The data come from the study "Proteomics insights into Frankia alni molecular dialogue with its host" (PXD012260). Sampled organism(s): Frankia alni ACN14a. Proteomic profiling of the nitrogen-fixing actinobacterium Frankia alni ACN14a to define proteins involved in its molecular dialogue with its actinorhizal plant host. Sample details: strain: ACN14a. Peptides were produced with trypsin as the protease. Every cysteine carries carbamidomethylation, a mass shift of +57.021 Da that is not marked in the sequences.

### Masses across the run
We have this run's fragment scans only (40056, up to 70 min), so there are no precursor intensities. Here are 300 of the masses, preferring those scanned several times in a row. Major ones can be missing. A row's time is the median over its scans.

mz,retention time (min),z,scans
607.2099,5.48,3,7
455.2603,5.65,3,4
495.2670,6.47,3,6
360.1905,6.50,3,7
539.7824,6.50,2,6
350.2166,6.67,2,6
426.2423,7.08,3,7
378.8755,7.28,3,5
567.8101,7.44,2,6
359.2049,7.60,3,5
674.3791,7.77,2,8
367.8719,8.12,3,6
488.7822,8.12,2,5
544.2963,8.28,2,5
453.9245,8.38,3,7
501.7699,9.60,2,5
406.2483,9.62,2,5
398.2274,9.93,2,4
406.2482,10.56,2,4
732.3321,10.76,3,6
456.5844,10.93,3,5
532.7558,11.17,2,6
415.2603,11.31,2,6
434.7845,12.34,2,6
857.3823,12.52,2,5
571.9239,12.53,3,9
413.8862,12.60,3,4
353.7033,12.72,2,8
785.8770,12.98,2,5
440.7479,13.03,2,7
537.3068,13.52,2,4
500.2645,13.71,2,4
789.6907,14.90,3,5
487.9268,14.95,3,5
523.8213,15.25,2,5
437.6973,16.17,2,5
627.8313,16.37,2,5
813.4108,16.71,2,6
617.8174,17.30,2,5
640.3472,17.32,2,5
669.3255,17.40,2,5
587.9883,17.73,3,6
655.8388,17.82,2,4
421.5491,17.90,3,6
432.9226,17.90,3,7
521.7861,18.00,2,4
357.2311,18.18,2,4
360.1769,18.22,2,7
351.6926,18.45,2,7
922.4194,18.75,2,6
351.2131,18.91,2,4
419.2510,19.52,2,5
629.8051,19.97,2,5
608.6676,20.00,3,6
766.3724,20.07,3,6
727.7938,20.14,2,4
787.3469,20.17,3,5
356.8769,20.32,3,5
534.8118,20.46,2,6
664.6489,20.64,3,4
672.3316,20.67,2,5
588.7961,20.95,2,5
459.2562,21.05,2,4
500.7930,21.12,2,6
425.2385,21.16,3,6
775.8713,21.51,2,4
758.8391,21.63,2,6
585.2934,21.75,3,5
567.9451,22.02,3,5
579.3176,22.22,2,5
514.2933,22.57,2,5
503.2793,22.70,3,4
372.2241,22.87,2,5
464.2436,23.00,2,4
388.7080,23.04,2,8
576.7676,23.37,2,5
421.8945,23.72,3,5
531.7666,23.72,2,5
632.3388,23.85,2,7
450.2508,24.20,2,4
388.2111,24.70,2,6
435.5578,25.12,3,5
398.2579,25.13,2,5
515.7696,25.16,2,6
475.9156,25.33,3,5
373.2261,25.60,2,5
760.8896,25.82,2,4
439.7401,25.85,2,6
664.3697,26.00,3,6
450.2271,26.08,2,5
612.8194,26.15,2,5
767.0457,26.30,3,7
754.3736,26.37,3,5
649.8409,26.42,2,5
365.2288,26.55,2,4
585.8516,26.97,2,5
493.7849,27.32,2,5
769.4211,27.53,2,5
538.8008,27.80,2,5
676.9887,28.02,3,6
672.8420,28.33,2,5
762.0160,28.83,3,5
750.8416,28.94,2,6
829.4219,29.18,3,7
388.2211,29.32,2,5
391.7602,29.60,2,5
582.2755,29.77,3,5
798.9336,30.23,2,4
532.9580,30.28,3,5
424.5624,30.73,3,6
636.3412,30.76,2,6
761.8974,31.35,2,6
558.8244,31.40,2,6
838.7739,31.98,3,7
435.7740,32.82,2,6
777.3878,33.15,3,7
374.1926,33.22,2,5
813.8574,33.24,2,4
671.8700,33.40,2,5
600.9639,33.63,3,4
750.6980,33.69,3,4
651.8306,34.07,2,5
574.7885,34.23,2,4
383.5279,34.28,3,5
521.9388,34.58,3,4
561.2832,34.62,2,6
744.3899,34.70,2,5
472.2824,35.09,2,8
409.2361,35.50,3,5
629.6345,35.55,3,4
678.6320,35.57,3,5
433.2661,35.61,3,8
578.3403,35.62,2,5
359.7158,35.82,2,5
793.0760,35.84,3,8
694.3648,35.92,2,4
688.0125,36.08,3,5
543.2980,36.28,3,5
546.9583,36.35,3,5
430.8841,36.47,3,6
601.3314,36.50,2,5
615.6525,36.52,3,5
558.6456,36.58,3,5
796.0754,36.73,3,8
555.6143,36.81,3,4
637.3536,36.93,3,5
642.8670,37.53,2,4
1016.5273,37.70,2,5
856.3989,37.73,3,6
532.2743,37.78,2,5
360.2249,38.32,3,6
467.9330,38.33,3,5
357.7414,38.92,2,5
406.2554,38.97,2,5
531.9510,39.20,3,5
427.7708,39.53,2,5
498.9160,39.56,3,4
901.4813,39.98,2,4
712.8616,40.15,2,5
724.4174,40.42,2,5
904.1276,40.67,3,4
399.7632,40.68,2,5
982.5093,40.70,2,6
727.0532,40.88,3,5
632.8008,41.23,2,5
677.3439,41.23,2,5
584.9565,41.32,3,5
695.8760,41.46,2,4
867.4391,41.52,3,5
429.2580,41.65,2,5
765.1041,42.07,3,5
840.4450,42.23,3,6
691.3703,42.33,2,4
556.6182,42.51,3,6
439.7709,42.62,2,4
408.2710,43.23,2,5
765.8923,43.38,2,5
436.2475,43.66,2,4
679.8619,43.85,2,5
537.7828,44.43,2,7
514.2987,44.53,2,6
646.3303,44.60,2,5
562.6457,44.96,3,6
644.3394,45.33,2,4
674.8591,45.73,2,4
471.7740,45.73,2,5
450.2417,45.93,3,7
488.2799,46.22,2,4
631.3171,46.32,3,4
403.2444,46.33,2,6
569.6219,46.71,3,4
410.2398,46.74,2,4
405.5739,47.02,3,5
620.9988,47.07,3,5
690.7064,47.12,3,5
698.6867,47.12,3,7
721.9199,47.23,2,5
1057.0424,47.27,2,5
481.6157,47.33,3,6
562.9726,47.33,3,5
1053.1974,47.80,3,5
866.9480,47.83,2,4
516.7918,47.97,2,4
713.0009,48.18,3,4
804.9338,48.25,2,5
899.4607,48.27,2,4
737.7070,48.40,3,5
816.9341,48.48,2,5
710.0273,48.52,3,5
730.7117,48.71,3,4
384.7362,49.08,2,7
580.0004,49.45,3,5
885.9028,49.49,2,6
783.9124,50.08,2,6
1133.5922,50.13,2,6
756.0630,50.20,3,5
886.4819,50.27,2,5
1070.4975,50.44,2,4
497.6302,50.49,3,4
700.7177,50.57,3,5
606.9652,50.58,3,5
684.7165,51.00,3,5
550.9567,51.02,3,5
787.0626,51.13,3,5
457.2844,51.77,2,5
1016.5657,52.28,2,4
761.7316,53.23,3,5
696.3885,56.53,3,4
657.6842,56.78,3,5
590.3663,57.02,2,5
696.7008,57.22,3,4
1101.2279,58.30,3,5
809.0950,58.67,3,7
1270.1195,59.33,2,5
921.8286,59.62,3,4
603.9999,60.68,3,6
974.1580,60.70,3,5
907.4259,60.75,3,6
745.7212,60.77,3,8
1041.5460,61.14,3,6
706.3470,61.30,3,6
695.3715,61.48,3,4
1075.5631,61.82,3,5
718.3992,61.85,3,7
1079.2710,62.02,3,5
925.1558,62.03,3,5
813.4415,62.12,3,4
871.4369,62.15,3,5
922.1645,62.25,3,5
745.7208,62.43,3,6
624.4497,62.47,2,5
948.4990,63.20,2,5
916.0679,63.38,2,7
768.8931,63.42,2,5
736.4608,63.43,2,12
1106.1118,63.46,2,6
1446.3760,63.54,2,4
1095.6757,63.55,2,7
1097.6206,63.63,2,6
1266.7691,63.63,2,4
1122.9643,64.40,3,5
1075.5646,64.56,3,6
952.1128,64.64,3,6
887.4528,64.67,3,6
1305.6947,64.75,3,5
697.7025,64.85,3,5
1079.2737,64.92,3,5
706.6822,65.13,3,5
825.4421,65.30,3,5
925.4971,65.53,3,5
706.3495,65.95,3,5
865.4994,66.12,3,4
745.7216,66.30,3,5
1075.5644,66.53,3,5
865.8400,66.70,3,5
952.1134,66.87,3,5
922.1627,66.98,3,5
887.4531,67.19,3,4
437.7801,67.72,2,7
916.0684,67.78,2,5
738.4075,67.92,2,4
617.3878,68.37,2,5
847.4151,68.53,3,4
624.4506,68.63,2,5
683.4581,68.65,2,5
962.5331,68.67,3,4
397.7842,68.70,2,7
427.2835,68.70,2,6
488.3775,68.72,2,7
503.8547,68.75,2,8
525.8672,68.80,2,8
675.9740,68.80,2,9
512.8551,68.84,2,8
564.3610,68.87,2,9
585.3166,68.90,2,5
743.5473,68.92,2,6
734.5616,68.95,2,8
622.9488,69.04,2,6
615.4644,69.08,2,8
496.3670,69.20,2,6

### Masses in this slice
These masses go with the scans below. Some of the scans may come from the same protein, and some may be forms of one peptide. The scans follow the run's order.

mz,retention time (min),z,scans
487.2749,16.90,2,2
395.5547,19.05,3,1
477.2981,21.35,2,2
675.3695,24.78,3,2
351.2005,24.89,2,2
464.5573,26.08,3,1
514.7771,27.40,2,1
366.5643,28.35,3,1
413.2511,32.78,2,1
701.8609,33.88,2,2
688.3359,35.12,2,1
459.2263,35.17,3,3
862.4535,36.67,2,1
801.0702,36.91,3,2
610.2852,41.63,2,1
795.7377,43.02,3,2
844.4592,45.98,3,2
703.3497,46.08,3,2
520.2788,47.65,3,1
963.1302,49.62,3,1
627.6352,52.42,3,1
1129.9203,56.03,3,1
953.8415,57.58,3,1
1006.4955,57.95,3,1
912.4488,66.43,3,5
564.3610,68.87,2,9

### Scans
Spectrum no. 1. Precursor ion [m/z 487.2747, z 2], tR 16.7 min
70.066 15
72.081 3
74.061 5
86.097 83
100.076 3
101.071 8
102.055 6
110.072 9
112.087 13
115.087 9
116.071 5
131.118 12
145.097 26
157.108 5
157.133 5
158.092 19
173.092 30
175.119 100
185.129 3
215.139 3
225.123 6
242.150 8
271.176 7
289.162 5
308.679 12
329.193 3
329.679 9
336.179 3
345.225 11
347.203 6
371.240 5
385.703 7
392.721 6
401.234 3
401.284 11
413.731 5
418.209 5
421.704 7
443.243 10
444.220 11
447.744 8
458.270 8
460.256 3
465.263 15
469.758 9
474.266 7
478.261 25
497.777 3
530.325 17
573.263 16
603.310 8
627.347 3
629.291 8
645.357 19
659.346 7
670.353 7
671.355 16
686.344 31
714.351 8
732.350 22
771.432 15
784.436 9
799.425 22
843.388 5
Peptide: ATRDELIR
Chance of being right: 0.99
Could also be: none
From: Glycosyl transferase (FRAAL1253, Q0RRA6)
Labelled peaks: {"74.06": "immonium T", "86.10": "immonium L/I", "102.06": "immonium E", "112.09": "immonium R-NH3", "145.10": "a2+", "157.11": "y1-H2O+", "158.09": "y1-NH3+", "173.09": "b2+", "175.12": "y1+", "271.18": "y2-NH3+", "329.19": "b3+", "392.72": "y6-NH3++", "401.23": "y6++", "401.28": "y3+", "443.24": "y7-NH3++", "444.22": "b4+", "530.33": "y4+", "573.26": "b5+", "627.35": "y5-H2O+", "645.36": "y5+", "686.34": "b6+", "771.43": "a7+", "784.44": "y6-NH3+", "799.43": "b7+"}

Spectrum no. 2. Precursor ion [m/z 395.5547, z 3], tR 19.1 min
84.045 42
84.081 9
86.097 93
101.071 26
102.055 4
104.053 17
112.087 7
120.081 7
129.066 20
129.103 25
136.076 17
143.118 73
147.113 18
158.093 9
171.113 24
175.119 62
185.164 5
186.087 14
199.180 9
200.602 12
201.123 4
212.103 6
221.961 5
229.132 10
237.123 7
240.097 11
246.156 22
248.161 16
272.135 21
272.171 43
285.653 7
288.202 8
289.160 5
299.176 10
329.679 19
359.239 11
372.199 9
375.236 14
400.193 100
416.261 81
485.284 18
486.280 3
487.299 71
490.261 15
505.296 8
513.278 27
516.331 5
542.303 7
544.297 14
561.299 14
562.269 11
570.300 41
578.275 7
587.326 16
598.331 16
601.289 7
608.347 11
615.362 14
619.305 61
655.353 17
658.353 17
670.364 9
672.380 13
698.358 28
Peptide: RDQLGQAGLAR
Chance of being right: 0.99
Could also be: none
From: Glycosyl transferase (FRAAL1253, Q0RRA6)
Labelled peaks: {"84.05": "immonium Q-NH3", "86.10": "immonium L/I", "101.07": "immonium Q", "112.09": "immonium R-NH3", "129.07": "AG internal", "143.12": "LG-CO internal", "158.09": "y1-NH3+", "171.11": "LG internal", "175.12": "y1+", "186.09": "GQ internal", "200.60": "b3++", "229.13": "y2-NH3+", "246.16": "y2+", "272.14": "b2+", "285.65": "b5++", "359.24": "y3+", "372.20": "a3+", "400.19": "b3+", "416.26": "y4+", "485.28": "a4+", "487.30": "y5+", "513.28": "b4+", "542.30": "a5+", "570.30": "b5+", "598.33": "y6-NH3+", "615.36": "y6+", "655.35": "y7-NH3+", "670.36": "a6+", "672.38": "y7+", "698.36": "b6+"}

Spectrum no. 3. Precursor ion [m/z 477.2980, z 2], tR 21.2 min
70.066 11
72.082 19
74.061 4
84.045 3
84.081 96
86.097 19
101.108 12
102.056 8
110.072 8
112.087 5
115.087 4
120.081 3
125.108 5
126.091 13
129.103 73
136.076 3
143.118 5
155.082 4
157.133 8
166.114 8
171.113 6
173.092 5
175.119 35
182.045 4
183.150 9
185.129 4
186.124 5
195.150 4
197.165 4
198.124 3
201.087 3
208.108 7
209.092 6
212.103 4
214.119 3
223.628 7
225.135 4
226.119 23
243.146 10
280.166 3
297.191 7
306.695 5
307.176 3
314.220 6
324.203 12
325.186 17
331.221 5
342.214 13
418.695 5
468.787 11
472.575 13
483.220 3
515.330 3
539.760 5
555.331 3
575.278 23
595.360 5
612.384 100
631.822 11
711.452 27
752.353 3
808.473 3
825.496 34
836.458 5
Peptide: KNVPNLIR
Chance of being right: 0.99
Could also be: none
From: Glycosyl transferase (FRAAL1253, Q0RRA6)
Labelled peaks: {"70.07": "immonium P", "72.08": "immonium V", "84.08": "immonium K-NH3", "86.10": "immonium L/I", "101.11": "a1+", "112.09": "immonium R-NH3", "175.12": "y1+", "186.12": "NV-CO internal", "212.10": "PN internal", "214.12": "NV internal", "225.14": "b2-H2O+", "226.12": "b2-NH3+", "243.15": "b2+", "306.70": "y5++", "314.22": "a3+", "324.20": "b3-H2O+", "325.19": "b3-NH3+", "342.21": "b3+", "468.79": "prec-NH3++", "515.33": "y4+", "595.36": "y5-NH3+", "612.38": "y5+", "711.45": "y6+", "808.47": "y7-NH3+", "825.50": "y7+"}

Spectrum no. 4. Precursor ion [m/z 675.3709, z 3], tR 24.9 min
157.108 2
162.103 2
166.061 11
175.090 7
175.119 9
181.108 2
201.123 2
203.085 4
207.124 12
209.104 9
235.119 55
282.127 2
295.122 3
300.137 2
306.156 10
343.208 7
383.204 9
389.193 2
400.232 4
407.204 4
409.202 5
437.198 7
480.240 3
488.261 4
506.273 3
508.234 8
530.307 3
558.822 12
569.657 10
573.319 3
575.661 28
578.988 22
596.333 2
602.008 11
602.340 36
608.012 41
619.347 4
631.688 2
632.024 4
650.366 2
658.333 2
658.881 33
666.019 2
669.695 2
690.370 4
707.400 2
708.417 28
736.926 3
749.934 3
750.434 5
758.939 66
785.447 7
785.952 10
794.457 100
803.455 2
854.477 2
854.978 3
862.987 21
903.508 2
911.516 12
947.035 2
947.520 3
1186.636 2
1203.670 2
Peptide: MAPHATVLSGPAAIAHRPAR
Chance of being right: 0.99
Could also be: none
From: Glycosyl transferase (FRAAL1253, Q0RRA6)
Labelled peaks: {"157.11": "y1-H2O+", "175.09": "a2+", "175.12": "y1+", "181.11": "HA-CO internal", "201.12": "TV internal", "203.09": "b2+", "207.12": "PH-CO internal", "209.10": "HA internal", "235.12": "PH internal", "282.13": "b3-H2O+", "300.14": "b3+", "306.16": "APH internal", "343.21": "y3+", "407.20": "PHAT internal", "409.20": "a4+", "437.20": "b4+", "480.24": "a5+", "506.27": "PHATV internal", "508.23": "b5+", "530.31": "y10++", "558.82": "y11++", "575.66": "y17+++", "602.34": "y12++", "608.01": "y18+++", "619.35": "y5-NH3+", "631.69": "y19+++", "632.02": "y19+++ 13C", "650.37": "y13-NH3++", "658.88": "y13++", "669.70": "prec-NH3+++", "707.40": "y6+", "708.42": "y14++", "749.93": "y15-H2O++", "750.43": "y15-NH3++", "758.94": "y15++", "785.45": "y16-H2O++", "785.95": "y16-NH3++", "794.46": "y16++", "803.46": "y7-NH3+", "854.48": "y17-NH3++", "854.98": "y17-NH3++ 13C", "862.99": "y17++", "911.52": "y18++", "947.04": "y19++", "1186.64": "y12-NH3+", "1203.67": "y12+"}

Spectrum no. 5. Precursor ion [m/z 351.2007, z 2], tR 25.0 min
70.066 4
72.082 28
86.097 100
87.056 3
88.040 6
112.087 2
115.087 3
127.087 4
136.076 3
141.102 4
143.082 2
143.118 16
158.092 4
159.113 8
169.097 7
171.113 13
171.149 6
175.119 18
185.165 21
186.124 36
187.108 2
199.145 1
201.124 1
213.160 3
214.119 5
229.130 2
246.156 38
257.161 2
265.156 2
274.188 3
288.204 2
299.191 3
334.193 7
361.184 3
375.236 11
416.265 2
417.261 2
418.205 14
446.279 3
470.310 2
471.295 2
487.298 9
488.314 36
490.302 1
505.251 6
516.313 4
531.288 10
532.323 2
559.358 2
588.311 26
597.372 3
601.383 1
Peptide: LGLGDAR
Chance of being right: 0.99
Could also be: none
From: Glycosyl transferase (FRAAL1253, Q0RRA6)
Labelled peaks: {"86.10": "immonium L/I", "88.04": "immonium D", "112.09": "immonium R-NH3", "143.12": "a2+", "158.09": "y1-NH3+", "171.11": "b2+", "175.12": "y1+", "229.13": "y2-NH3+", "246.16": "y2+", "361.18": "y3+", "418.21": "y4+", "531.29": "y5+", "588.31": "y6+"}

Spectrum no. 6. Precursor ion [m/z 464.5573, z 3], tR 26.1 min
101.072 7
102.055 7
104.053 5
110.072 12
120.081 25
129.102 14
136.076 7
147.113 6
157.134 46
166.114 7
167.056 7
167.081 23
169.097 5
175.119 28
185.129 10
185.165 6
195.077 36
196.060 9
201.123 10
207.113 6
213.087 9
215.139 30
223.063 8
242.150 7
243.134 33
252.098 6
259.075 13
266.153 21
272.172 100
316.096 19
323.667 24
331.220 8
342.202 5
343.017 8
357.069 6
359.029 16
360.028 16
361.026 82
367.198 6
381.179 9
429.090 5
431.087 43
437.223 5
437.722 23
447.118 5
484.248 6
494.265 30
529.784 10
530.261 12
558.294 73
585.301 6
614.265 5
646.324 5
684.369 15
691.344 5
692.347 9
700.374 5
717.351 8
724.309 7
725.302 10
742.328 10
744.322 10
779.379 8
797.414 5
Peptide: EM(+15.99)GALLDDAERR
Chance of being right: 0.99
Could also be: none
From: Glycosyl transferase (FRAAL1253, Q0RRA6)
Labelled peaks: {"102.06": "a1+", "104.05": "immonium M", "166.11": "y2++", "175.12": "y1+", "213.09": "b2-CH4SO+", "242.15": "GAL internal", "259.08": "b2-H2O+", "266.15": "y4++", "316.10": "b3-H2O+", "323.67": "y5++", "331.22": "y2+", "381.18": "y6++", "437.72": "y7++", "494.27": "y8++", "529.78": "y9++", "558.29": "y10++", "646.32": "y5+", "744.32": "y6-NH3+"}
Probable co-eluting peptide: LEVTPDPR, charge 2, m/z 463.75; its peaks: b2+ 243.13, y2+ 272.17, b3+ 342.20, y4+ 484.25, y5+ 585.30, y6+ 684.37

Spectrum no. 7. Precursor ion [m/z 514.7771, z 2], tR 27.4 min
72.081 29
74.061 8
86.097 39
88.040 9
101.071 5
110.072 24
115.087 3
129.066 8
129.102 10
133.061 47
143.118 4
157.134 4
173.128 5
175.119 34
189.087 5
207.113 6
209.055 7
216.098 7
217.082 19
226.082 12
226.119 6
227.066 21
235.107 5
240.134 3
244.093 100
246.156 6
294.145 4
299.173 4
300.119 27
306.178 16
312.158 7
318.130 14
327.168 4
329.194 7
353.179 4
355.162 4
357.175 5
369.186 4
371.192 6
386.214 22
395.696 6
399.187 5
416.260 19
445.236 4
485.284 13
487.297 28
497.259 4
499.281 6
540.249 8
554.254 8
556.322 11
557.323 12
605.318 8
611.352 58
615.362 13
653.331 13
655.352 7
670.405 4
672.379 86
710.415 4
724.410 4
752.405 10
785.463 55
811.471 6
Compared with scan 2, this peptide measures about 156.10 Da lighter. Recurring here: scan 2's y1+, y2+, y4+, y5+, y6+ and y7+. Moved by the same mass: scan 2's b3+ to 244.09 (b2+ here), b4+ to 357.18 (b3+ here).
Peptide: DQLGQAGLAR
Chance of being right: 0.99
Could also be: none
From: Glycosyl transferase (FRAAL1253, Q0RRA6)
Labelled peaks: {"86.10": "immonium L/I", "88.04": "a1+", "101.07": "immonium Q", "129.07": "AG internal", "175.12": "y1+", "216.10": "a2+", "226.08": "b2-H2O+", "227.07": "b2-NH3+", "244.09": "b2+", "246.16": "y2+", "299.17": "QLG internal", "357.18": "b3+", "416.26": "y4+", "487.30": "y5+", "615.36": "y6+", "655.35": "y7-NH3+", "672.38": "y7+", "785.46": "y8+"}
Probable co-eluting peptide: TDTVPPIER, charge 2, m/z 514.27; its peaks: b2+ 217.08, b3+ 318.13, y5+ 611.35, y6+ 710.42, y7+ 811.47

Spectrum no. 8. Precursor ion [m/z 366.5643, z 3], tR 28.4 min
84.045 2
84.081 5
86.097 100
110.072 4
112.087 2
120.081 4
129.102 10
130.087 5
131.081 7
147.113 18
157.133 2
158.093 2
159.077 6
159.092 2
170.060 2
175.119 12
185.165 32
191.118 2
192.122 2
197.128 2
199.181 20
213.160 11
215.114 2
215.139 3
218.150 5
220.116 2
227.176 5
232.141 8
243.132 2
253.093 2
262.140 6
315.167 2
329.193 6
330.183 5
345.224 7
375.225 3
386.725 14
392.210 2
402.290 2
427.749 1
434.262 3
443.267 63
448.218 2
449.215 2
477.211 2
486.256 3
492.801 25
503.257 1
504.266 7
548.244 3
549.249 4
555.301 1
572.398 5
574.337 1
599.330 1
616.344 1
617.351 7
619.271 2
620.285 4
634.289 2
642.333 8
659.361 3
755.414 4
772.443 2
Peptide: IVLLSSRPGR
Chance of being right: 0.99
Could also be: none
From: ABC-type (ATP-binding cassette-type) ATPase (FRAAL5769, Q0RDR5)
Labelled peaks: {"86.10": "immonium L/I", "112.09": "immonium R-NH3", "158.09": "y1-NH3+", "175.12": "y1+", "185.17": "a2+", "199.18": "LL-CO internal", "213.16": "b2+", "215.11": "y2-NH3+", "227.18": "LL internal", "232.14": "y2+", "329.19": "y3+", "330.18": "y6++", "386.73": "y7++", "434.26": "y8-H2O++", "443.27": "y8++", "492.80": "y9++", "555.30": "y5-NH3+", "642.33": "y6-NH3+", "659.36": "y6+", "755.41": "y7-NH3+", "772.44": "y7+"}

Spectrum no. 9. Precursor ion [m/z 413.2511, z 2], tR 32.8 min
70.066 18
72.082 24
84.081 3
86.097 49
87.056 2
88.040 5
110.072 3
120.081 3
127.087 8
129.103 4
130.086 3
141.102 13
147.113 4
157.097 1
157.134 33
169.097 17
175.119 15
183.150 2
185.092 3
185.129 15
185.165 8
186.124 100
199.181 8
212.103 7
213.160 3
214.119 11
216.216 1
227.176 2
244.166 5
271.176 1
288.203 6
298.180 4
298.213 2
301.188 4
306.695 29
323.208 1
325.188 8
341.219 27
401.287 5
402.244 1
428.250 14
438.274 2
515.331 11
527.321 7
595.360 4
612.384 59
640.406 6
Compared with scan 3, the neutral mass is about 128.09 Da lighter. Shared peaks include scan 3's y1+, y4+, y5+ and y5++. Shifted by that mass: scan 3's b3+ to 214.12 (b2+ here).
Peptide: NVPNLIR
Chance of being right: 0.99
Could also be: none
From: Glycosyl transferase (FRAAL1253, Q0RRA6)
Labelled peaks: {"70.07": "immonium P", "72.08": "immonium V", "86.10": "immonium L/I", "87.06": "a1+", "175.12": "y1+", "186.12": "a2+", "199.18": "LI-CO internal", "212.10": "PN internal", "214.12": "b2+", "227.18": "LI internal", "271.18": "y2-NH3+", "288.20": "y2+", "298.18": "y5-NH3++", "306.70": "y5++", "325.19": "PNL internal", "401.29": "y3+", "438.27": "PNLI internal", "515.33": "y4+", "595.36": "y5-NH3+", "612.38": "y5+"}
Probable co-eluting peptide: ALIVSPPK, charge 2, m/z 412.77; its peaks: y1+ 147.11, b2+ 185.13, y2+ 244.17, b3+ 298.21, y3+ 341.22, y4+ 428.25, y5+ 527.32, y6+ 640.41

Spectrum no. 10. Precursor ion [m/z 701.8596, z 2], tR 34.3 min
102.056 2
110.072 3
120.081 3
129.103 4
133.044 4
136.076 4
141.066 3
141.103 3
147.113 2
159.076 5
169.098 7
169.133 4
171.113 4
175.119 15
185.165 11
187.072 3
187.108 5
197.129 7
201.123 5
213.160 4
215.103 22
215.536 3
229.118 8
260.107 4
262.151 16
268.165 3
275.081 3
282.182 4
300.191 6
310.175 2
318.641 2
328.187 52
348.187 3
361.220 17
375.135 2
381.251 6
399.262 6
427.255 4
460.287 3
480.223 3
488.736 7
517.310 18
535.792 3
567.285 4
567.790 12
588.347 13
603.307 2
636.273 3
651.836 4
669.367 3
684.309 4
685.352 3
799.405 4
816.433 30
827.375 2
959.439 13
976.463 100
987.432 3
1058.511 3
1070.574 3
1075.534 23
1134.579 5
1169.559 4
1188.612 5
Peptide: VDLVCNNAGVVSR
Chance of being right: 0.99
Could also be: none
From: Short chain dehydrogenase (FRAAL3052, Q0RLA9)
Labelled peaks: {"133.04": "immonium C(cam)", "175.12": "y1+", "185.17": "LV-CO internal", "187.11": "a2+", "201.12": "DL-CO internal", "213.16": "LV internal", "215.10": "b2+", "229.12": "DL internal", "260.11": "VC internal", "262.15": "y2+", "275.08": "CN internal", "300.19": "a3+", "310.18": "b3-H2O+", "328.19": "b3+", "361.22": "y3+", "399.26": "a4+", "427.26": "b4+", "460.29": "y4+", "480.22": "y9-NH3++", "488.74": "y9++", "517.31": "y5+", "588.35": "y6+", "684.31": "b6-NH3+", "799.41": "y8-NH3+", "816.43": "y8+", "959.44": "y9-NH3+", "976.46": "y9+", "1058.51": "y10-NH3+", "1075.53": "y10+", "1188.61": "y11+"}

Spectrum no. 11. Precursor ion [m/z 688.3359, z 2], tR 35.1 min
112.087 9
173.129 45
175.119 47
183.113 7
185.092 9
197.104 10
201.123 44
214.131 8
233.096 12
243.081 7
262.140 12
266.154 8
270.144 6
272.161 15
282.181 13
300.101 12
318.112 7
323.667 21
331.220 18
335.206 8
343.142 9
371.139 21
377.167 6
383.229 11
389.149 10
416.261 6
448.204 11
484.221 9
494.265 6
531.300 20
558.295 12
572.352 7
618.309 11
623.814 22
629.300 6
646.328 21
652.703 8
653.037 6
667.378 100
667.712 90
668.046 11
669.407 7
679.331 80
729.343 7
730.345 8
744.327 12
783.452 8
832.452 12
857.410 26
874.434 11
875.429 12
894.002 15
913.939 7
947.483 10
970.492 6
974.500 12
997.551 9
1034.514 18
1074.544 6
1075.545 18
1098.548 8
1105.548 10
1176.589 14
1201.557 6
Against scan 6, the neutral mass is about 15.99 Da lighter. Shared peaks include scan 6's y1+, y2+, y5+, y8++ and y10++.
Peptide: EMGALLDDAERR
Chance of being right: 0.99
Could also be: none
From: Glycosyl transferase (FRAAL1253, Q0RRA6)
Labelled peaks: {"112.09": "immonium R-NH3", "175.12": "y1+", "233.10": "a2+", "243.08": "b2-H2O+", "300.10": "b3-H2O+", "318.11": "b3+", "331.22": "y2+", "371.14": "b4-H2O+", "389.15": "b4+", "484.22": "b5-H2O+", "494.27": "y8++", "531.30": "y4+", "558.30": "y10++", "623.81": "y11++", "629.30": "y5-NH3+", "646.33": "y5+", "679.33": "prec-H2O++", "730.35": "b7+", "744.33": "y6-NH3+", "857.41": "y7-NH3+", "874.43": "y7+", "875.43": "y7+ 13C", "970.49": "y8-NH3+", "1098.55": "y10-NH3+", "1201.56": "b11+"}
Probable co-eluting peptide: LSVTVQQGIADDK, charge 2, m/z 687.37; its peaks: b2+ 201.12, y2+ 262.14, y3+ 377.17, y4+ 448.20, y6+ 618.31, y10+ 1074.54

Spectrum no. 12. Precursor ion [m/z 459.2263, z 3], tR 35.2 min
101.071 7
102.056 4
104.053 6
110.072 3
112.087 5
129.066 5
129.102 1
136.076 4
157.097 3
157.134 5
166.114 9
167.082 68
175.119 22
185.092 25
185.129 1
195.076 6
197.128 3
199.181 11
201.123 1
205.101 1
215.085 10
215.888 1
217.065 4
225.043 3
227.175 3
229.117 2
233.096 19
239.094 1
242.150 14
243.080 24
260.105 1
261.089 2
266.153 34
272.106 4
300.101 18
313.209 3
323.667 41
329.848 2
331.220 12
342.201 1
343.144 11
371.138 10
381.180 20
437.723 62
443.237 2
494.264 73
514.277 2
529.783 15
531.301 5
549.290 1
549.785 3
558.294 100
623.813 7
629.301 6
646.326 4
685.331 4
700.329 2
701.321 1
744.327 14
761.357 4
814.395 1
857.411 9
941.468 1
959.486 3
Same neutral mass as scan 11, at another charge and at about the same time. Recurring here: scan 11's y1+, y2+, y4+, y5+, y8++, y10++ and y11++.
Peptide: EMGALLDDAERR
Chance of being right: 0.99
Could also be: none
From: Glycosyl transferase (FRAAL1253, Q0RRA6)
Labelled peaks: {"101.07": "GA-CO internal", "102.06": "a1+", "104.05": "immonium M", "112.09": "immonium R-NH3", "129.07": "GA internal", "157.13": "AL-CO internal", "166.11": "y2++", "175.12": "y1+", "185.13": "AL internal", "199.18": "LL-CO internal", "201.12": "LD-CO internal", "227.18": "LL internal", "229.12": "LD internal", "233.10": "a2+", "242.15": "GAL internal", "243.08": "b2-H2O+", "260.11": "MGA internal", "261.09": "b2+", "266.15": "y4++", "300.10": "b3-H2O+", "313.21": "y2-H2O+", "323.67": "y5++", "331.22": "y2+", "342.20": "LLD internal", "371.14": "b4-H2O+", "381.18": "y6++", "437.72": "y7++", "443.24": "y3-NH3+", "494.26": "y8++", "514.28": "y4-NH3+", "529.78": "y9++", "531.30": "y4+", "549.29": "y10-H2O++", "549.79": "y10-NH3++", "558.29": "y10++", "623.81": "y11++", "629.30": "y5-NH3+", "646.33": "y5+", "744.33": "y6-NH3+", "761.36": "y6+", "857.41": "y7-NH3+"}

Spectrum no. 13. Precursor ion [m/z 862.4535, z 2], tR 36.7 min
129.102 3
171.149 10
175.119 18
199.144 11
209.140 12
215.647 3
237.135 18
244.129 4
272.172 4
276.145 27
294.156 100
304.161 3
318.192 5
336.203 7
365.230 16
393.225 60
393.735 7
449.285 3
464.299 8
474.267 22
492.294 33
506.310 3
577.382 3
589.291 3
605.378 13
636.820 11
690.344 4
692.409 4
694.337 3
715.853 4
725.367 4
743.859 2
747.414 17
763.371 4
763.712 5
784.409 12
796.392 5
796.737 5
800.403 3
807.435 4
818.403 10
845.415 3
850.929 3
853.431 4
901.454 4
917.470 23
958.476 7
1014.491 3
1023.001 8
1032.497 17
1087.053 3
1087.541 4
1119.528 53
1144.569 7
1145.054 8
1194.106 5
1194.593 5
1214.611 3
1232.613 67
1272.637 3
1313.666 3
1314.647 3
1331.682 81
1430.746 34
Peptide: GVHVVLSDVQTDAVER
Chance of being right: 0.99
Could also be: none
From: Short chain dehydrogenase (FRAAL3052, Q0RLA9)
Labelled peaks: {"129.10": "a2+", "171.15": "VV-CO internal", "175.12": "y1+", "199.14": "VV internal", "209.14": "VH-CO internal", "237.14": "VH internal", "276.15": "b3-H2O+", "294.16": "b3+", "304.16": "y2+", "336.20": "VHV internal", "365.23": "a4+", "393.23": "b4+", "449.29": "HVVL internal", "464.30": "a5+", "474.27": "y4+", "492.29": "b5+", "577.38": "a6+", "589.29": "y5+", "605.38": "b6+", "690.34": "y6+", "692.41": "b7+", "784.41": "y14++", "807.44": "b8+", "818.40": "y7+", "917.47": "y8+", "1014.49": "y9-H2O+", "1032.50": "y9+", "1119.53": "y10+", "1214.61": "y11-H2O+", "1232.61": "y11+", "1313.67": "y12-H2O+", "1314.65": "y12-NH3+", "1331.68": "y12+", "1430.75": "y13+"}

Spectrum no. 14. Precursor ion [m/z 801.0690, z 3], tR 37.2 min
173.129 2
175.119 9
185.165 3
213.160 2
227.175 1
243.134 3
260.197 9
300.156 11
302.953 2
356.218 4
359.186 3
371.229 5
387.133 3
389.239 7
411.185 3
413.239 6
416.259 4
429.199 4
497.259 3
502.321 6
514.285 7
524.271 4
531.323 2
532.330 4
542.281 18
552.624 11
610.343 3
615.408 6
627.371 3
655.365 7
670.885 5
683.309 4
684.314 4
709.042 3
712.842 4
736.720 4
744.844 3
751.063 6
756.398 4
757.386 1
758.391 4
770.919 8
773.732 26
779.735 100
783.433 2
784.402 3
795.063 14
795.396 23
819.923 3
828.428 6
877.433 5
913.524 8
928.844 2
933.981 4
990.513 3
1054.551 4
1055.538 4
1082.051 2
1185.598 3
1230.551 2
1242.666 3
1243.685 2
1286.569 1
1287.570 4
Compared with scan 6, the neutral mass is about 1009.54 Da heavier. Recurring here: scan 6's y1+. Moved by the same mass, divided by the ion's charge: that scan's y2++ to 670.89 (y12++ here), y4++ to 770.92 (y14++ here), y5++ to 828.43 (y15++ here).
Peptide: EM(+15.99)GALLDDAERRDQLGQAGLAR
Chance of being right: 0.90
Could also be: none
From: Glycosyl transferase (FRAAL1253, Q0RRA6)
Labelled peaks: {"175.12": "y1+", "387.13": "b4-H2O+", "413.24": "ALLD internal", "416.26": "y4+", "670.89": "y12++", "709.04": "y20+++", "744.84": "b13++", "770.92": "y14++", "779.74": "prec-CH4SO+++", "795.06": "prec-H2O+++", "795.40": "prec-NH3+++", "819.92": "y15-NH3++", "828.43": "y15++", "877.43": "y16-NH3++", "913.52": "y9+", "933.98": "y17-NH3++", "990.51": "y18-NH3++", "1054.55": "y20-NH3++"}

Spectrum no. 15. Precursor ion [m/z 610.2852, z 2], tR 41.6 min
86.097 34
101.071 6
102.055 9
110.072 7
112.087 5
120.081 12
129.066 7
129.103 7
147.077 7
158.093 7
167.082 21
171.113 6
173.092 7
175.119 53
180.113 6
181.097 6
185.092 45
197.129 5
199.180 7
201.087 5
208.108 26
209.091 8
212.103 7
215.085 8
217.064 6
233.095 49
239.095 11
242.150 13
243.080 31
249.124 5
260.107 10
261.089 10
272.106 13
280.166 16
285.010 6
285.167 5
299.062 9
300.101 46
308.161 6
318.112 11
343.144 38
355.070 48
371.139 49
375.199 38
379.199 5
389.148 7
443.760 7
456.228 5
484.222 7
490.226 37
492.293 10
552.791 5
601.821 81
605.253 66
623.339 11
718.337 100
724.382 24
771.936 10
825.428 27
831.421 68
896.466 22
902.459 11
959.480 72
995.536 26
Relative to scan 12, this peptide measures about 156.10 Da lighter. The peaks in common include that scan's b2+ and y1+. Shifted by that mass: scan 12's y4+ to 375.20 (y3+ here), y5+ to 490.23 (y4+ here), y6+ to 605.25 (y5+ here).
Peptide: EMGALLDDAER
Chance of being right: 0.99
Could also be: none
From: Glycosyl transferase (FRAAL1253, Q0RRA6)
Labelled peaks: {"86.10": "immonium L/I", "101.07": "GA-CO internal", "102.06": "a1+", "112.09": "immonium R-NH3", "129.07": "GA internal", "158.09": "y1-NH3+", "173.09": "AE-CO internal", "175.12": "y1+", "201.09": "AE internal", "233.10": "a2+", "242.15": "GAL internal", "243.08": "b2-H2O+", "260.11": "MGA internal", "261.09": "b2+", "300.10": "b3-H2O+", "318.11": "b3+", "371.14": "b4-H2O+", "375.20": "y3+", "389.15": "b4+", "484.22": "b5-H2O+", "490.23": "y4+", "605.25": "y5+", "718.34": "y6+", "831.42": "y7+", "902.46": "y8+", "959.48": "y9+"}

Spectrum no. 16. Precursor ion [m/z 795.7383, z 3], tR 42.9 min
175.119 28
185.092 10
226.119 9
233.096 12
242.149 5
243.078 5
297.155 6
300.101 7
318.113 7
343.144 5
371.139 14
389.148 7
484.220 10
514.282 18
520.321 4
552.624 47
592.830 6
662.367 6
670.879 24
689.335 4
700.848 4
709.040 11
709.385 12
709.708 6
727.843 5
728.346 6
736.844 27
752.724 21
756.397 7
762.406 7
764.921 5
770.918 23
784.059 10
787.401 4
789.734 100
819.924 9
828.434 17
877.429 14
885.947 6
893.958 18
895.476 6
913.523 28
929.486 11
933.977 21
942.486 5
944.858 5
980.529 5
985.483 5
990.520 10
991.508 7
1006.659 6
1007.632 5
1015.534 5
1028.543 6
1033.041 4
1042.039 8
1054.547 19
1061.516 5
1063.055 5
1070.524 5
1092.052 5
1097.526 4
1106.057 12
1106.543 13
Relative to scan 14, the neutral mass is about 15.99 Da lighter. The peaks in common include that scan's y1+, y9+, y12++, y14++, y15++ and y20+++. Shifted by that mass, divided by the ion's charge: that scan's b13++ to 736.84.
Peptide: EMGALLDDAERRDQLGQAGLAR
Chance of being right: 0.99
Could also be: none
From: Glycosyl transferase (FRAAL1253, Q0RRA6)
Labelled peaks: {"175.12": "y1+", "233.10": "a2+", "242.15": "QL internal", "243.08": "b2-H2O+", "300.10": "b3-H2O+", "318.11": "b3+", "371.14": "b4-H2O+", "389.15": "b4+", "484.22": "b5-H2O+", "592.83": "y11++", "662.37": "y12-NH3++", "670.88": "y12++", "709.04": "y20+++", "727.84": "b13-H2O++", "728.35": "b13-H2O++ 13C", "736.84": "b13++", "752.72": "y21+++", "762.41": "y14-NH3++", "770.92": "y14++", "789.73": "prec-H2O+++", "819.92": "y15-NH3++", "828.43": "y15++", "885.95": "y16++", "913.52": "y9+", "933.98": "y17-NH3++", "942.49": "y17++", "985.48": "b18++", "990.52": "y18-NH3++", "1028.54": "y10+", "1054.55": "y20-NH3++", "1061.52": "b20-H2O++", "1063.06": "y20++", "1070.52": "b20++", "1097.53": "b21-NH3++", "1106.06": "b21++"}

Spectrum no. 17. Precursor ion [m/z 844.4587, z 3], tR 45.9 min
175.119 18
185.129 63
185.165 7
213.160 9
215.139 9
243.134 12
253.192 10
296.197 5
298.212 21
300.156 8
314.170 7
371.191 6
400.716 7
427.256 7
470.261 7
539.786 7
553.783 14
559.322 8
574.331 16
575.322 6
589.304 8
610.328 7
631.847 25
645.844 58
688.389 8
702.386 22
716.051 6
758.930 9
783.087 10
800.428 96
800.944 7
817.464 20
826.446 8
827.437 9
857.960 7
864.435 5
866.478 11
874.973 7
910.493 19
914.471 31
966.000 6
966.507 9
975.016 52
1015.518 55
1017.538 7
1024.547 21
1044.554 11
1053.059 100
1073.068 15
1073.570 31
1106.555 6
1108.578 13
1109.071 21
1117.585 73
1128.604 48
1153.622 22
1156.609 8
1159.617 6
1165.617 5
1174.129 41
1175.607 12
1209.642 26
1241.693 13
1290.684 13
Peptide: IALEGVEADRVHILTNPETAAGVR
Chance of being right: 0.99
Could also be: none
From: Short chain dehydrogenase (FRAAL3052, Q0RLA9)
Labelled peaks: {"175.12": "y1+", "185.13": "b2+", "215.14": "LT internal", "243.13": "LE internal", "298.21": "b3+", "300.16": "LEG internal", "314.17": "ALE internal", "371.19": "ALEG internal", "400.72": "y8++", "427.26": "b4+", "574.33": "y6+", "645.84": "b12++", "702.39": "b13++", "758.93": "b14++", "783.09": "y22+++", "800.43": "y8+", "800.94": "b15-NH3++", "817.46": "y15++", "857.96": "b16-NH3++", "866.48": "b16++", "874.97": "y16++", "910.49": "y17++", "914.47": "y9+", "966.51": "y18-NH3++", "975.02": "y18++", "1015.52": "y10+", "1024.55": "y19++", "1044.55": "y20-NH3++", "1053.06": "y20++", "1108.58": "y21-H2O++", "1109.07": "y21-NH3++", "1117.59": "y21++", "1128.60": "y11+", "1153.62": "b11+", "1165.62": "y22-NH3++", "1174.13": "y22++", "1209.64": "y23++", "1241.69": "y12+", "1290.68": "b12+"}

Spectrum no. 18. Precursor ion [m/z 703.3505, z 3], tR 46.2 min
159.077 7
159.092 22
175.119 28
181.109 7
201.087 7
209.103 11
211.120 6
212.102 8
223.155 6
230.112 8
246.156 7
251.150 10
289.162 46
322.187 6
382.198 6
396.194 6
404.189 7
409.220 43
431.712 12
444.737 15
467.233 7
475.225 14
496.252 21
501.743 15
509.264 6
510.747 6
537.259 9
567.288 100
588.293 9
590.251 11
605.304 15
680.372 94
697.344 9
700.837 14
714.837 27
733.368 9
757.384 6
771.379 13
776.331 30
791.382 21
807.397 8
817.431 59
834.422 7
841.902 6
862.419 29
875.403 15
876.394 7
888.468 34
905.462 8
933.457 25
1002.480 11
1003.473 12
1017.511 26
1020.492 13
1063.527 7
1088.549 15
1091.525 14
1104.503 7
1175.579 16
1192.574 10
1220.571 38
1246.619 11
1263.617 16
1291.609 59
Peptide: AREFTWAASAEAHLASYAR
Chance of being right: 0.99
Could also be: none
From: Glycosyl transferase (FRAAL1253, Q0RRA6)
Labelled peaks: {"159.08": "AS internal", "159.09": "immonium W", "175.12": "y1+", "181.11": "AH-CO internal", "201.09": "AE internal", "209.10": "AH internal", "211.12": "b2-NH3+", "212.10": "AAS-H2O internal", "223.16": "HL-CO internal", "230.11": "AAS internal", "246.16": "y2+", "251.15": "HL internal", "322.19": "AHL internal", "396.19": "b6++", "409.22": "y3+", "431.71": "b7++", "444.74": "y8++", "467.23": "b8++", "496.25": "y4+", "501.74": "b9-H2O++", "509.26": "y9++", "510.75": "b9++", "537.26": "b10-H2O++", "567.29": "y5+", "588.29": "y11++", "605.30": "b5+", "680.37": "y6+", "697.34": "prec-H2O+++", "714.84": "b13++", "771.38": "b14++", "791.38": "b6+", "817.43": "y7+", "834.42": "a7+", "841.90": "b16-NH3++", "862.42": "b7+", "888.47": "y8+", "905.46": "a8+", "933.46": "b8+", "1002.48": "b9-H2O+", "1017.51": "y9+", "1020.49": "b9+", "1063.53": "a10+", "1088.55": "y10+", "1091.53": "b10+", "1175.58": "y11+", "1192.57": "a11+", "1220.57": "b11+", "1246.62": "y12+", "1263.62": "a12+", "1291.61": "b12+"}

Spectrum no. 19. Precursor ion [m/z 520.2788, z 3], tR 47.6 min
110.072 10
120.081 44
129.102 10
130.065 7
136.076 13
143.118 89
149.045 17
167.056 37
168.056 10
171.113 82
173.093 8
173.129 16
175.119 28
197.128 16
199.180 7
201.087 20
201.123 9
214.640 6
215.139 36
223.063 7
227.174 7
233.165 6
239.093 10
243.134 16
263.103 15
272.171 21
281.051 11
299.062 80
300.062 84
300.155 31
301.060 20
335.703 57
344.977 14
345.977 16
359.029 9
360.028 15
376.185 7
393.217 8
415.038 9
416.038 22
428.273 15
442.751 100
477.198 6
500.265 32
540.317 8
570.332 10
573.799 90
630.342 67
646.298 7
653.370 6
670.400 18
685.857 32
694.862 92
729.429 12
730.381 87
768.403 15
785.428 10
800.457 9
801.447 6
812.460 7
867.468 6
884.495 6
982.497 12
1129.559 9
Peptide: VAEIFDVDIERPR
Chance of being right: 0.99
Could also be: none
From: ABC-type (ATP-binding cassette-type) ATPase (FRAAL5769, Q0RDR5)
Labelled peaks: {"120.08": "immonium F", "143.12": "a2+", "171.11": "b2+", "173.09": "AE-CO internal", "175.12": "y1+", "201.09": "AE internal", "214.64": "y3++", "215.14": "EI-CO internal", "243.13": "EI internal", "263.10": "FD internal", "272.17": "y2+", "300.16": "b3+", "335.70": "y5++", "376.19": "IFD internal", "393.22": "y6++", "428.27": "y3+", "442.75": "y7++", "477.20": "FDVD internal", "500.27": "y8++", "573.80": "y9++", "630.34": "y10++", "653.37": "y5-NH3+", "670.40": "y5+", "685.86": "y11-H2O++", "694.86": "y11++", "730.38": "y12++", "768.40": "y6-NH3+", "785.43": "y6+", "867.47": "y7-NH3+", "884.50": "y7+", "982.50": "y8-NH3+", "1129.56": "y9-NH3+"}

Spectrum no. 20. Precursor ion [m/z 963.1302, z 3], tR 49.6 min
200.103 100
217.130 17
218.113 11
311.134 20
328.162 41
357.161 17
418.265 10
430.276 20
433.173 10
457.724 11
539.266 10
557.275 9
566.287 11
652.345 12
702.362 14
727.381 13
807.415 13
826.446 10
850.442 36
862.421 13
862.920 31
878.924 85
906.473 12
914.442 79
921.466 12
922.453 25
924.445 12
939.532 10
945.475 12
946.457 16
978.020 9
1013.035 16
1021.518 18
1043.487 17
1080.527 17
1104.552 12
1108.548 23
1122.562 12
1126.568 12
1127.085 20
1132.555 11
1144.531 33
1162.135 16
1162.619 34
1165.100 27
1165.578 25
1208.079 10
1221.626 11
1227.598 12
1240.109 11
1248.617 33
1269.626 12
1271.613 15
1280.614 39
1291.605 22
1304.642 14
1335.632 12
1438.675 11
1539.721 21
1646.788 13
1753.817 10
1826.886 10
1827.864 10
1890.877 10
Peptide: AQQPVCVTIHDVTFFTEPDM(+15.99)HTAVK
Chance of being right: 0.99
Could also be: none
From: Glycosyl transferase (FRAAL1253, Q0RRA6)
Labelled peaks: {"200.10": "b2+", "311.13": "b3-NH3+", "328.16": "b3+", "357.16": "PVC internal", "418.27": "y4+", "457.72": "y8++", "557.28": "PVCVT internal", "702.36": "y6+", "850.44": "y8-CH4SO+", "914.44": "y8+", "1043.49": "y9+", "1144.53": "y10+", "1227.60": "y11-CH4SO+", "1248.62": "y22-CH4SO++", "1271.61": "y22-H2O++", "1280.61": "y22++", "1291.61": "y11+", "1335.63": "y23-H2O++", "1438.68": "y12+", "1539.72": "y13+", "1753.82": "y15+", "1826.89": "b16-H2O+", "1827.86": "b16-NH3+", "1890.88": "y16+"}

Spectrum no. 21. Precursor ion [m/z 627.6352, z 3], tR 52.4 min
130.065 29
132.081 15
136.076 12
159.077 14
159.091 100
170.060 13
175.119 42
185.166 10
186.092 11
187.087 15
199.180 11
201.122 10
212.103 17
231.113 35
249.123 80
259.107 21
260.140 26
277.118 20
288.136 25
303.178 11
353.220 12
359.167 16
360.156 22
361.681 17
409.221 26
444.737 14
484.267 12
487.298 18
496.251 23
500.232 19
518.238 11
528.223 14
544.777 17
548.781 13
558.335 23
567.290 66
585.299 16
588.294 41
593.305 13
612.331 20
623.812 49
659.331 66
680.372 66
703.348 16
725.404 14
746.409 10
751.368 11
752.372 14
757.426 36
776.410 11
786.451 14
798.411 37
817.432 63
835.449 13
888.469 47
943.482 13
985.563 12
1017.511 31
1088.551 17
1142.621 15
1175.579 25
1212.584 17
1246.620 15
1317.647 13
Relative to scan 18, the neutral mass is about 227.15 Da lighter. The peaks in common include scan 18's y7+, y8+, y8++, y9+, y10+, y11+, y11++ and y12+.
Peptide: EFTWAASAEAHLASYAR
Chance of being right: 0.99
Could also be: none
From: Glycosyl transferase (FRAAL1253, Q0RRA6)
Labelled peaks: {"136.08": "immonium Y", "159.08": "AS internal", "159.09": "immonium W", "175.12": "y1+", "249.12": "a2+", "259.11": "b2-H2O+", "260.14": "TW-CO internal", "277.12": "b2+", "288.14": "TW internal", "360.16": "b3-H2O+", "409.22": "y3+", "444.74": "y8++", "496.25": "y4+", "544.78": "y10++", "567.29": "y5+", "588.29": "y11++", "623.81": "y12++", "659.33": "y13++", "680.37": "y6+", "752.37": "y14++", "817.43": "y7+", "888.47": "y8+", "1017.51": "y9+", "1088.55": "y10+", "1175.58": "y11+", "1246.62": "y12+", "1317.65": "y13+"}

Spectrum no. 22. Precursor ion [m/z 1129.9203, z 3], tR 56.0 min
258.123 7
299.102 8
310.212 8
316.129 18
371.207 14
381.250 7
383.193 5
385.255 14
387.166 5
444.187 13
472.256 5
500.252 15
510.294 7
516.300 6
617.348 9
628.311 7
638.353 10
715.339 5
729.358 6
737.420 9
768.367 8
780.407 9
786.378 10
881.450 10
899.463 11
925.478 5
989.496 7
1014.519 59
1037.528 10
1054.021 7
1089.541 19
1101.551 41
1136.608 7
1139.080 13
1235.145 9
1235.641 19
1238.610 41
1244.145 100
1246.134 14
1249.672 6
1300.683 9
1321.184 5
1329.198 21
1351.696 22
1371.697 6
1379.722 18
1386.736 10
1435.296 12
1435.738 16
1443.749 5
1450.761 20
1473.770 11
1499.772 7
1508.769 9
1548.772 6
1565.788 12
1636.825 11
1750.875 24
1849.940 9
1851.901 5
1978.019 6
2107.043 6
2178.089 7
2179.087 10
Peptide: LAWEQTGLPLVAEQVNADVIHSPHYTMPLR isolated at M+2
Chance of being right: 0.99
Could also be: none
From: Glycosyl transferase (FRAAL1253, Q0RRA6)
Labelled peaks: {"258.12": "AW internal", "310.21": "PLV internal", "316.13": "WE internal", "371.21": "b3+", "381.25": "GLPL internal", "385.26": "y3+", "387.17": "AWE internal", "444.19": "WEQ internal", "472.26": "a4+", "500.25": "b4+", "510.29": "PLVAE internal", "516.30": "y4+", "617.35": "y5+", "628.31": "b5+", "638.35": "PLVAEQ internal", "729.36": "b6+", "768.37": "b7-H2O+", "780.41": "y6+", "786.38": "b7+", "881.45": "b8-H2O+", "899.46": "b8+", "925.48": "y16++", "989.50": "y17++", "1014.52": "y8+", "1054.02": "y18++", "1089.54": "y19++", "1101.55": "y9+", "1139.08": "y20++", "1235.15": "b23++", "1235.64": "y22-NH3++", "1238.61": "y10+", "1244.15": "y22++", "1300.68": "y23++", "1329.20": "y24++", "1351.70": "y11+", "1379.72": "y25++", "1435.74": "b26++", "1443.75": "y26++", "1450.76": "y12+", "1499.77": "y27-NH3++", "1548.77": "y13-NH3+", "1565.79": "y13+", "1636.83": "y14+", "1750.88": "y15+", "1849.94": "y16+", "2107.04": "y18+", "2178.09": "y19+", "2179.09": "y19+ 13C"}

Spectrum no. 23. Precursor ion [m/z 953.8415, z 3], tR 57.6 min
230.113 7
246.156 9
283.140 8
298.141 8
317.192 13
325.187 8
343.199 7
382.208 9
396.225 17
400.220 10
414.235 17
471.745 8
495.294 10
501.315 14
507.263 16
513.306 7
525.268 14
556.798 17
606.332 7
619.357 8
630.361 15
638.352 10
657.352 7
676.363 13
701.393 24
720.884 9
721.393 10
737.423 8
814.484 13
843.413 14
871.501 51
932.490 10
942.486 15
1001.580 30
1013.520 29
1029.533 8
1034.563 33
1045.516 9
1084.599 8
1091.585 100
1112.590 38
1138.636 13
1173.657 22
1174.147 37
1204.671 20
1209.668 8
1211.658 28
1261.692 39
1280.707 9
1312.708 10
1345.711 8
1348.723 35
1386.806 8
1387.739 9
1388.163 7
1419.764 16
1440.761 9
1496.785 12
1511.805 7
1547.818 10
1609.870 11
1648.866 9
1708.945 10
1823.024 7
Peptide: MRIEQGQVAVVTGAASGIGYGLAEALAAR
Chance of being right: 0.99
Could also be: none
From: Short chain dehydrogenase (FRAAL3052, Q0RLA9)
Labelled peaks: {"230.11": "TGA internal", "246.16": "y2+", "317.19": "y3+", "471.75": "b8++", "501.32": "y5+", "507.26": "b9++", "556.80": "b10++", "606.33": "b11++", "630.36": "y6+", "676.36": "b13-H2O++", "701.39": "y7+", "720.88": "b14++", "814.48": "y8+", "843.41": "b7+", "871.50": "y9+", "942.49": "b8+", "1013.52": "b9+", "1034.56": "y10+", "1084.60": "a10+", "1091.59": "y11+", "1112.59": "b10+", "1204.67": "y12+", "1211.66": "b11+", "1261.69": "y13+", "1312.71": "b12+", "1348.72": "y14+", "1419.76": "y15+", "1440.76": "b14+", "1511.81": "b15+", "1547.82": "y17+", "1648.87": "y18+"}

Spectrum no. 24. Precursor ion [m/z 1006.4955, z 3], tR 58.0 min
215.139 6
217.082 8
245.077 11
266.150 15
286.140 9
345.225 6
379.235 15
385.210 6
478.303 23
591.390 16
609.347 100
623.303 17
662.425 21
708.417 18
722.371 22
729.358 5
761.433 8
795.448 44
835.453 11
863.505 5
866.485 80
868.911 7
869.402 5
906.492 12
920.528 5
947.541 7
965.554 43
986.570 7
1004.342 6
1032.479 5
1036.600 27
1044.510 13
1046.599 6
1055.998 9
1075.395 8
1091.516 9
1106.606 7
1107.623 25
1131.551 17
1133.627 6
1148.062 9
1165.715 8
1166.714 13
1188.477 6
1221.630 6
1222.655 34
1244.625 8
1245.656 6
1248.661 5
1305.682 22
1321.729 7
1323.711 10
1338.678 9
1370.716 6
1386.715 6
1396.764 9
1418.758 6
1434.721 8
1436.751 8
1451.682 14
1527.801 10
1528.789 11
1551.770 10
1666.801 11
Peptide: DEPPALVLAGGSGWDDDVDAAVASVPSHLR isolated at M+1
Chance of being right: 0.99
Could also be: none
From: Glycosyl transferase (FRAAL1253, Q0RRA6)
Labelled peaks: {"217.08": "a2+", "245.08": "b2+", "266.15": "PPA internal", "286.14": "VDA internal", "379.24": "PPAL internal", "478.30": "PPALV internal", "591.39": "PPALVL internal", "609.35": "y5+", "623.30": "b6+", "708.42": "y6+", "722.37": "b7+", "795.45": "y7+", "835.45": "b8+", "866.49": "y8+", "906.49": "b9+", "947.54": "y9-H2O+", "965.55": "y9+", "1036.60": "y10+", "1056.00": "y21++", "1091.52": "y22++", "1107.62": "y11+", "1148.06": "y23++", "1222.66": "y12+", "1321.73": "y13+", "1386.72": "y28++", "1418.76": "y14-H2O+", "1436.75": "y14+", "1551.77": "y15+", "1666.80": "y16+"}

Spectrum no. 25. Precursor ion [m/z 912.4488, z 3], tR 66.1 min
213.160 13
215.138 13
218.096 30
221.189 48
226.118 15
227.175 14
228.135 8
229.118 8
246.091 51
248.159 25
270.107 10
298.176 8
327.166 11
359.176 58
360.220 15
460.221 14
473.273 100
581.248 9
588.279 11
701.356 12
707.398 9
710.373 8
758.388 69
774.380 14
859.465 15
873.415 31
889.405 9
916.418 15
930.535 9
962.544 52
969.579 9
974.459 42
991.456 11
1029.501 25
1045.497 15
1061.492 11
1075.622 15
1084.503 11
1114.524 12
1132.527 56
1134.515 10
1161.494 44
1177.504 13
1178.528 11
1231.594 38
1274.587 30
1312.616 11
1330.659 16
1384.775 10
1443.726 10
Peptide: unknown
Several fragments fit a peptide of similar m/z: NMITGAAQM(+15.99)DGAILVVSATDGPMPQTK, charge 3, m/z 911.78; its peaks: b2+ 246.09, y2+ 248.16, b3+ 359.18, b4+ 460.22, y4+ 473.27, b6+ 588.28, y7+ 758.39, y8+ 873.42, y9+ 974.46, y10+ 1045.50, y11+ 1132.53, b12+ 1177.50, y12+ 1231.59, y13+ 1330.66

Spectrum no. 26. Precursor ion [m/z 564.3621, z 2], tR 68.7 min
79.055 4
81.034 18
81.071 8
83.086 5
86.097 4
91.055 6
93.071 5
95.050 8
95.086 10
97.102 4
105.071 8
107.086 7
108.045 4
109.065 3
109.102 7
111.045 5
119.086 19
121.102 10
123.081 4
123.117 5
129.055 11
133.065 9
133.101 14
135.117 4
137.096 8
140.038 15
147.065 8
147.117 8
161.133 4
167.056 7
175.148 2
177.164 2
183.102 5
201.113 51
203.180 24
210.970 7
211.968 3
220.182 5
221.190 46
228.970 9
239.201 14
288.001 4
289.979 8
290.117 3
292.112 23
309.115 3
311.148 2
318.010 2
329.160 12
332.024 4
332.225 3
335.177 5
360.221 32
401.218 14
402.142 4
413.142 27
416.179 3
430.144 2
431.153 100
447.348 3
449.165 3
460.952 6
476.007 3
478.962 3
Peptide: no reliable match

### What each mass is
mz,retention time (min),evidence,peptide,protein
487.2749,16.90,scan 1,ATRDELIR,Glycosyl transferase (Q0RRA6)
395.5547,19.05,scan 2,RDQLGQAGLAR,Glycosyl transferase (Q0RRA6)
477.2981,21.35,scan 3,KNVPNLIR,Glycosyl transferase (Q0RRA6)
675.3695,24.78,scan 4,MAPHATVLSGPAAIAHRPAR,Glycosyl transferase (Q0RRA6)
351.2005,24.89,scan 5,LGLGDAR,Glycosyl transferase (Q0RRA6)
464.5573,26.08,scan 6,EM(+15.99)GALLDDAERR,Glycosyl transferase (Q0RRA6)
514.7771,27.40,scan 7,DQLGQAGLAR,Glycosyl transferase (Q0RRA6)
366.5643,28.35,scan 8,IVLLSSRPGR,ABC-type (ATP-binding cassette-type) ATPase (Q0RDR5)
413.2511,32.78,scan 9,NVPNLIR,Glycosyl transferase (Q0RRA6)
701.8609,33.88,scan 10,VDLVCNNAGVVSR,Short chain dehydrogenase (Q0RLA9)
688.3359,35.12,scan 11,EMGALLDDAERR,Glycosyl transferase (Q0RRA6)
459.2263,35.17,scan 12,EMGALLDDAERR,Glycosyl transferase (Q0RRA6)
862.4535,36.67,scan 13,GVHVVLSDVQTDAVER,Short chain dehydrogenase (Q0RLA9)
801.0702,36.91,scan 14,EM(+15.99)GALLDDAERRDQLGQAGLAR,Glycosyl transferase (Q0RRA6)
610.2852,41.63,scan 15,EMGALLDDAER,Glycosyl transferase (Q0RRA6)
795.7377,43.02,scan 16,EMGALLDDAERRDQLGQAGLAR,Glycosyl transferase (Q0RRA6)
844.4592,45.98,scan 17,IALEGVEADRVHILTNPETAAGVR,Short chain dehydrogenase (Q0RLA9)
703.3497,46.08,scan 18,AREFTWAASAEAHLASYAR,Glycosyl transferase (Q0RRA6)
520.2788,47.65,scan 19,VAEIFDVDIERPR,ABC-type (ATP-binding cassette-type) ATPase (Q0RDR5)
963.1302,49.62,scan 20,AQQPVCVTIHDVTFFTEPDM(+15.99)HTAVK,Glycosyl transferase (Q0RRA6)
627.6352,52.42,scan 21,EFTWAASAEAHLASYAR,Glycosyl transferase (Q0RRA6)
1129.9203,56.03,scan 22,LAWEQTGLPLVAEQVNADVIHSPHYTMPLR isolated at M+2,Glycosyl transferase (Q0RRA6)
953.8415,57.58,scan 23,MRIEQGQVAVVTGAASGIGYGLAEALAAR,Short chain dehydrogenase (Q0RLA9)
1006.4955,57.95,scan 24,DEPPALVLAGGSGWDDDVDAAVASVPSHLR isolated at M+1,Glycosyl transferase (Q0RRA6)
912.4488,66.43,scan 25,unlabelled,-
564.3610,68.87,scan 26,unlabelled,-

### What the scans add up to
- Scans 1, 2, 3, 4, 5, 6, 7, 9, 11, 12, 14, 15, 16, 18, 20, 21, 22 and 24: 15 peptides of Glycosyl transferase (FRAAL1253, Q0RRA6). These scans cover residues 48-122, 146-153, 189-195, 207-214, 224-253 and 327-367 of its 372 residues.
- Scans 8 and 19: 2 peptides of ABC-type (ATP-binding cassette-type) ATPase (FRAAL5769, Q0RDR5). These scans cover residues 204-226 of its 253 residues.
- Scans 10, 13, 17 and 23: 4 peptides of Short chain dehydrogenase (FRAAL3052, Q0RLA9). These scans cover residues 1-45, 84-96 and 236-259 of its 271 residues.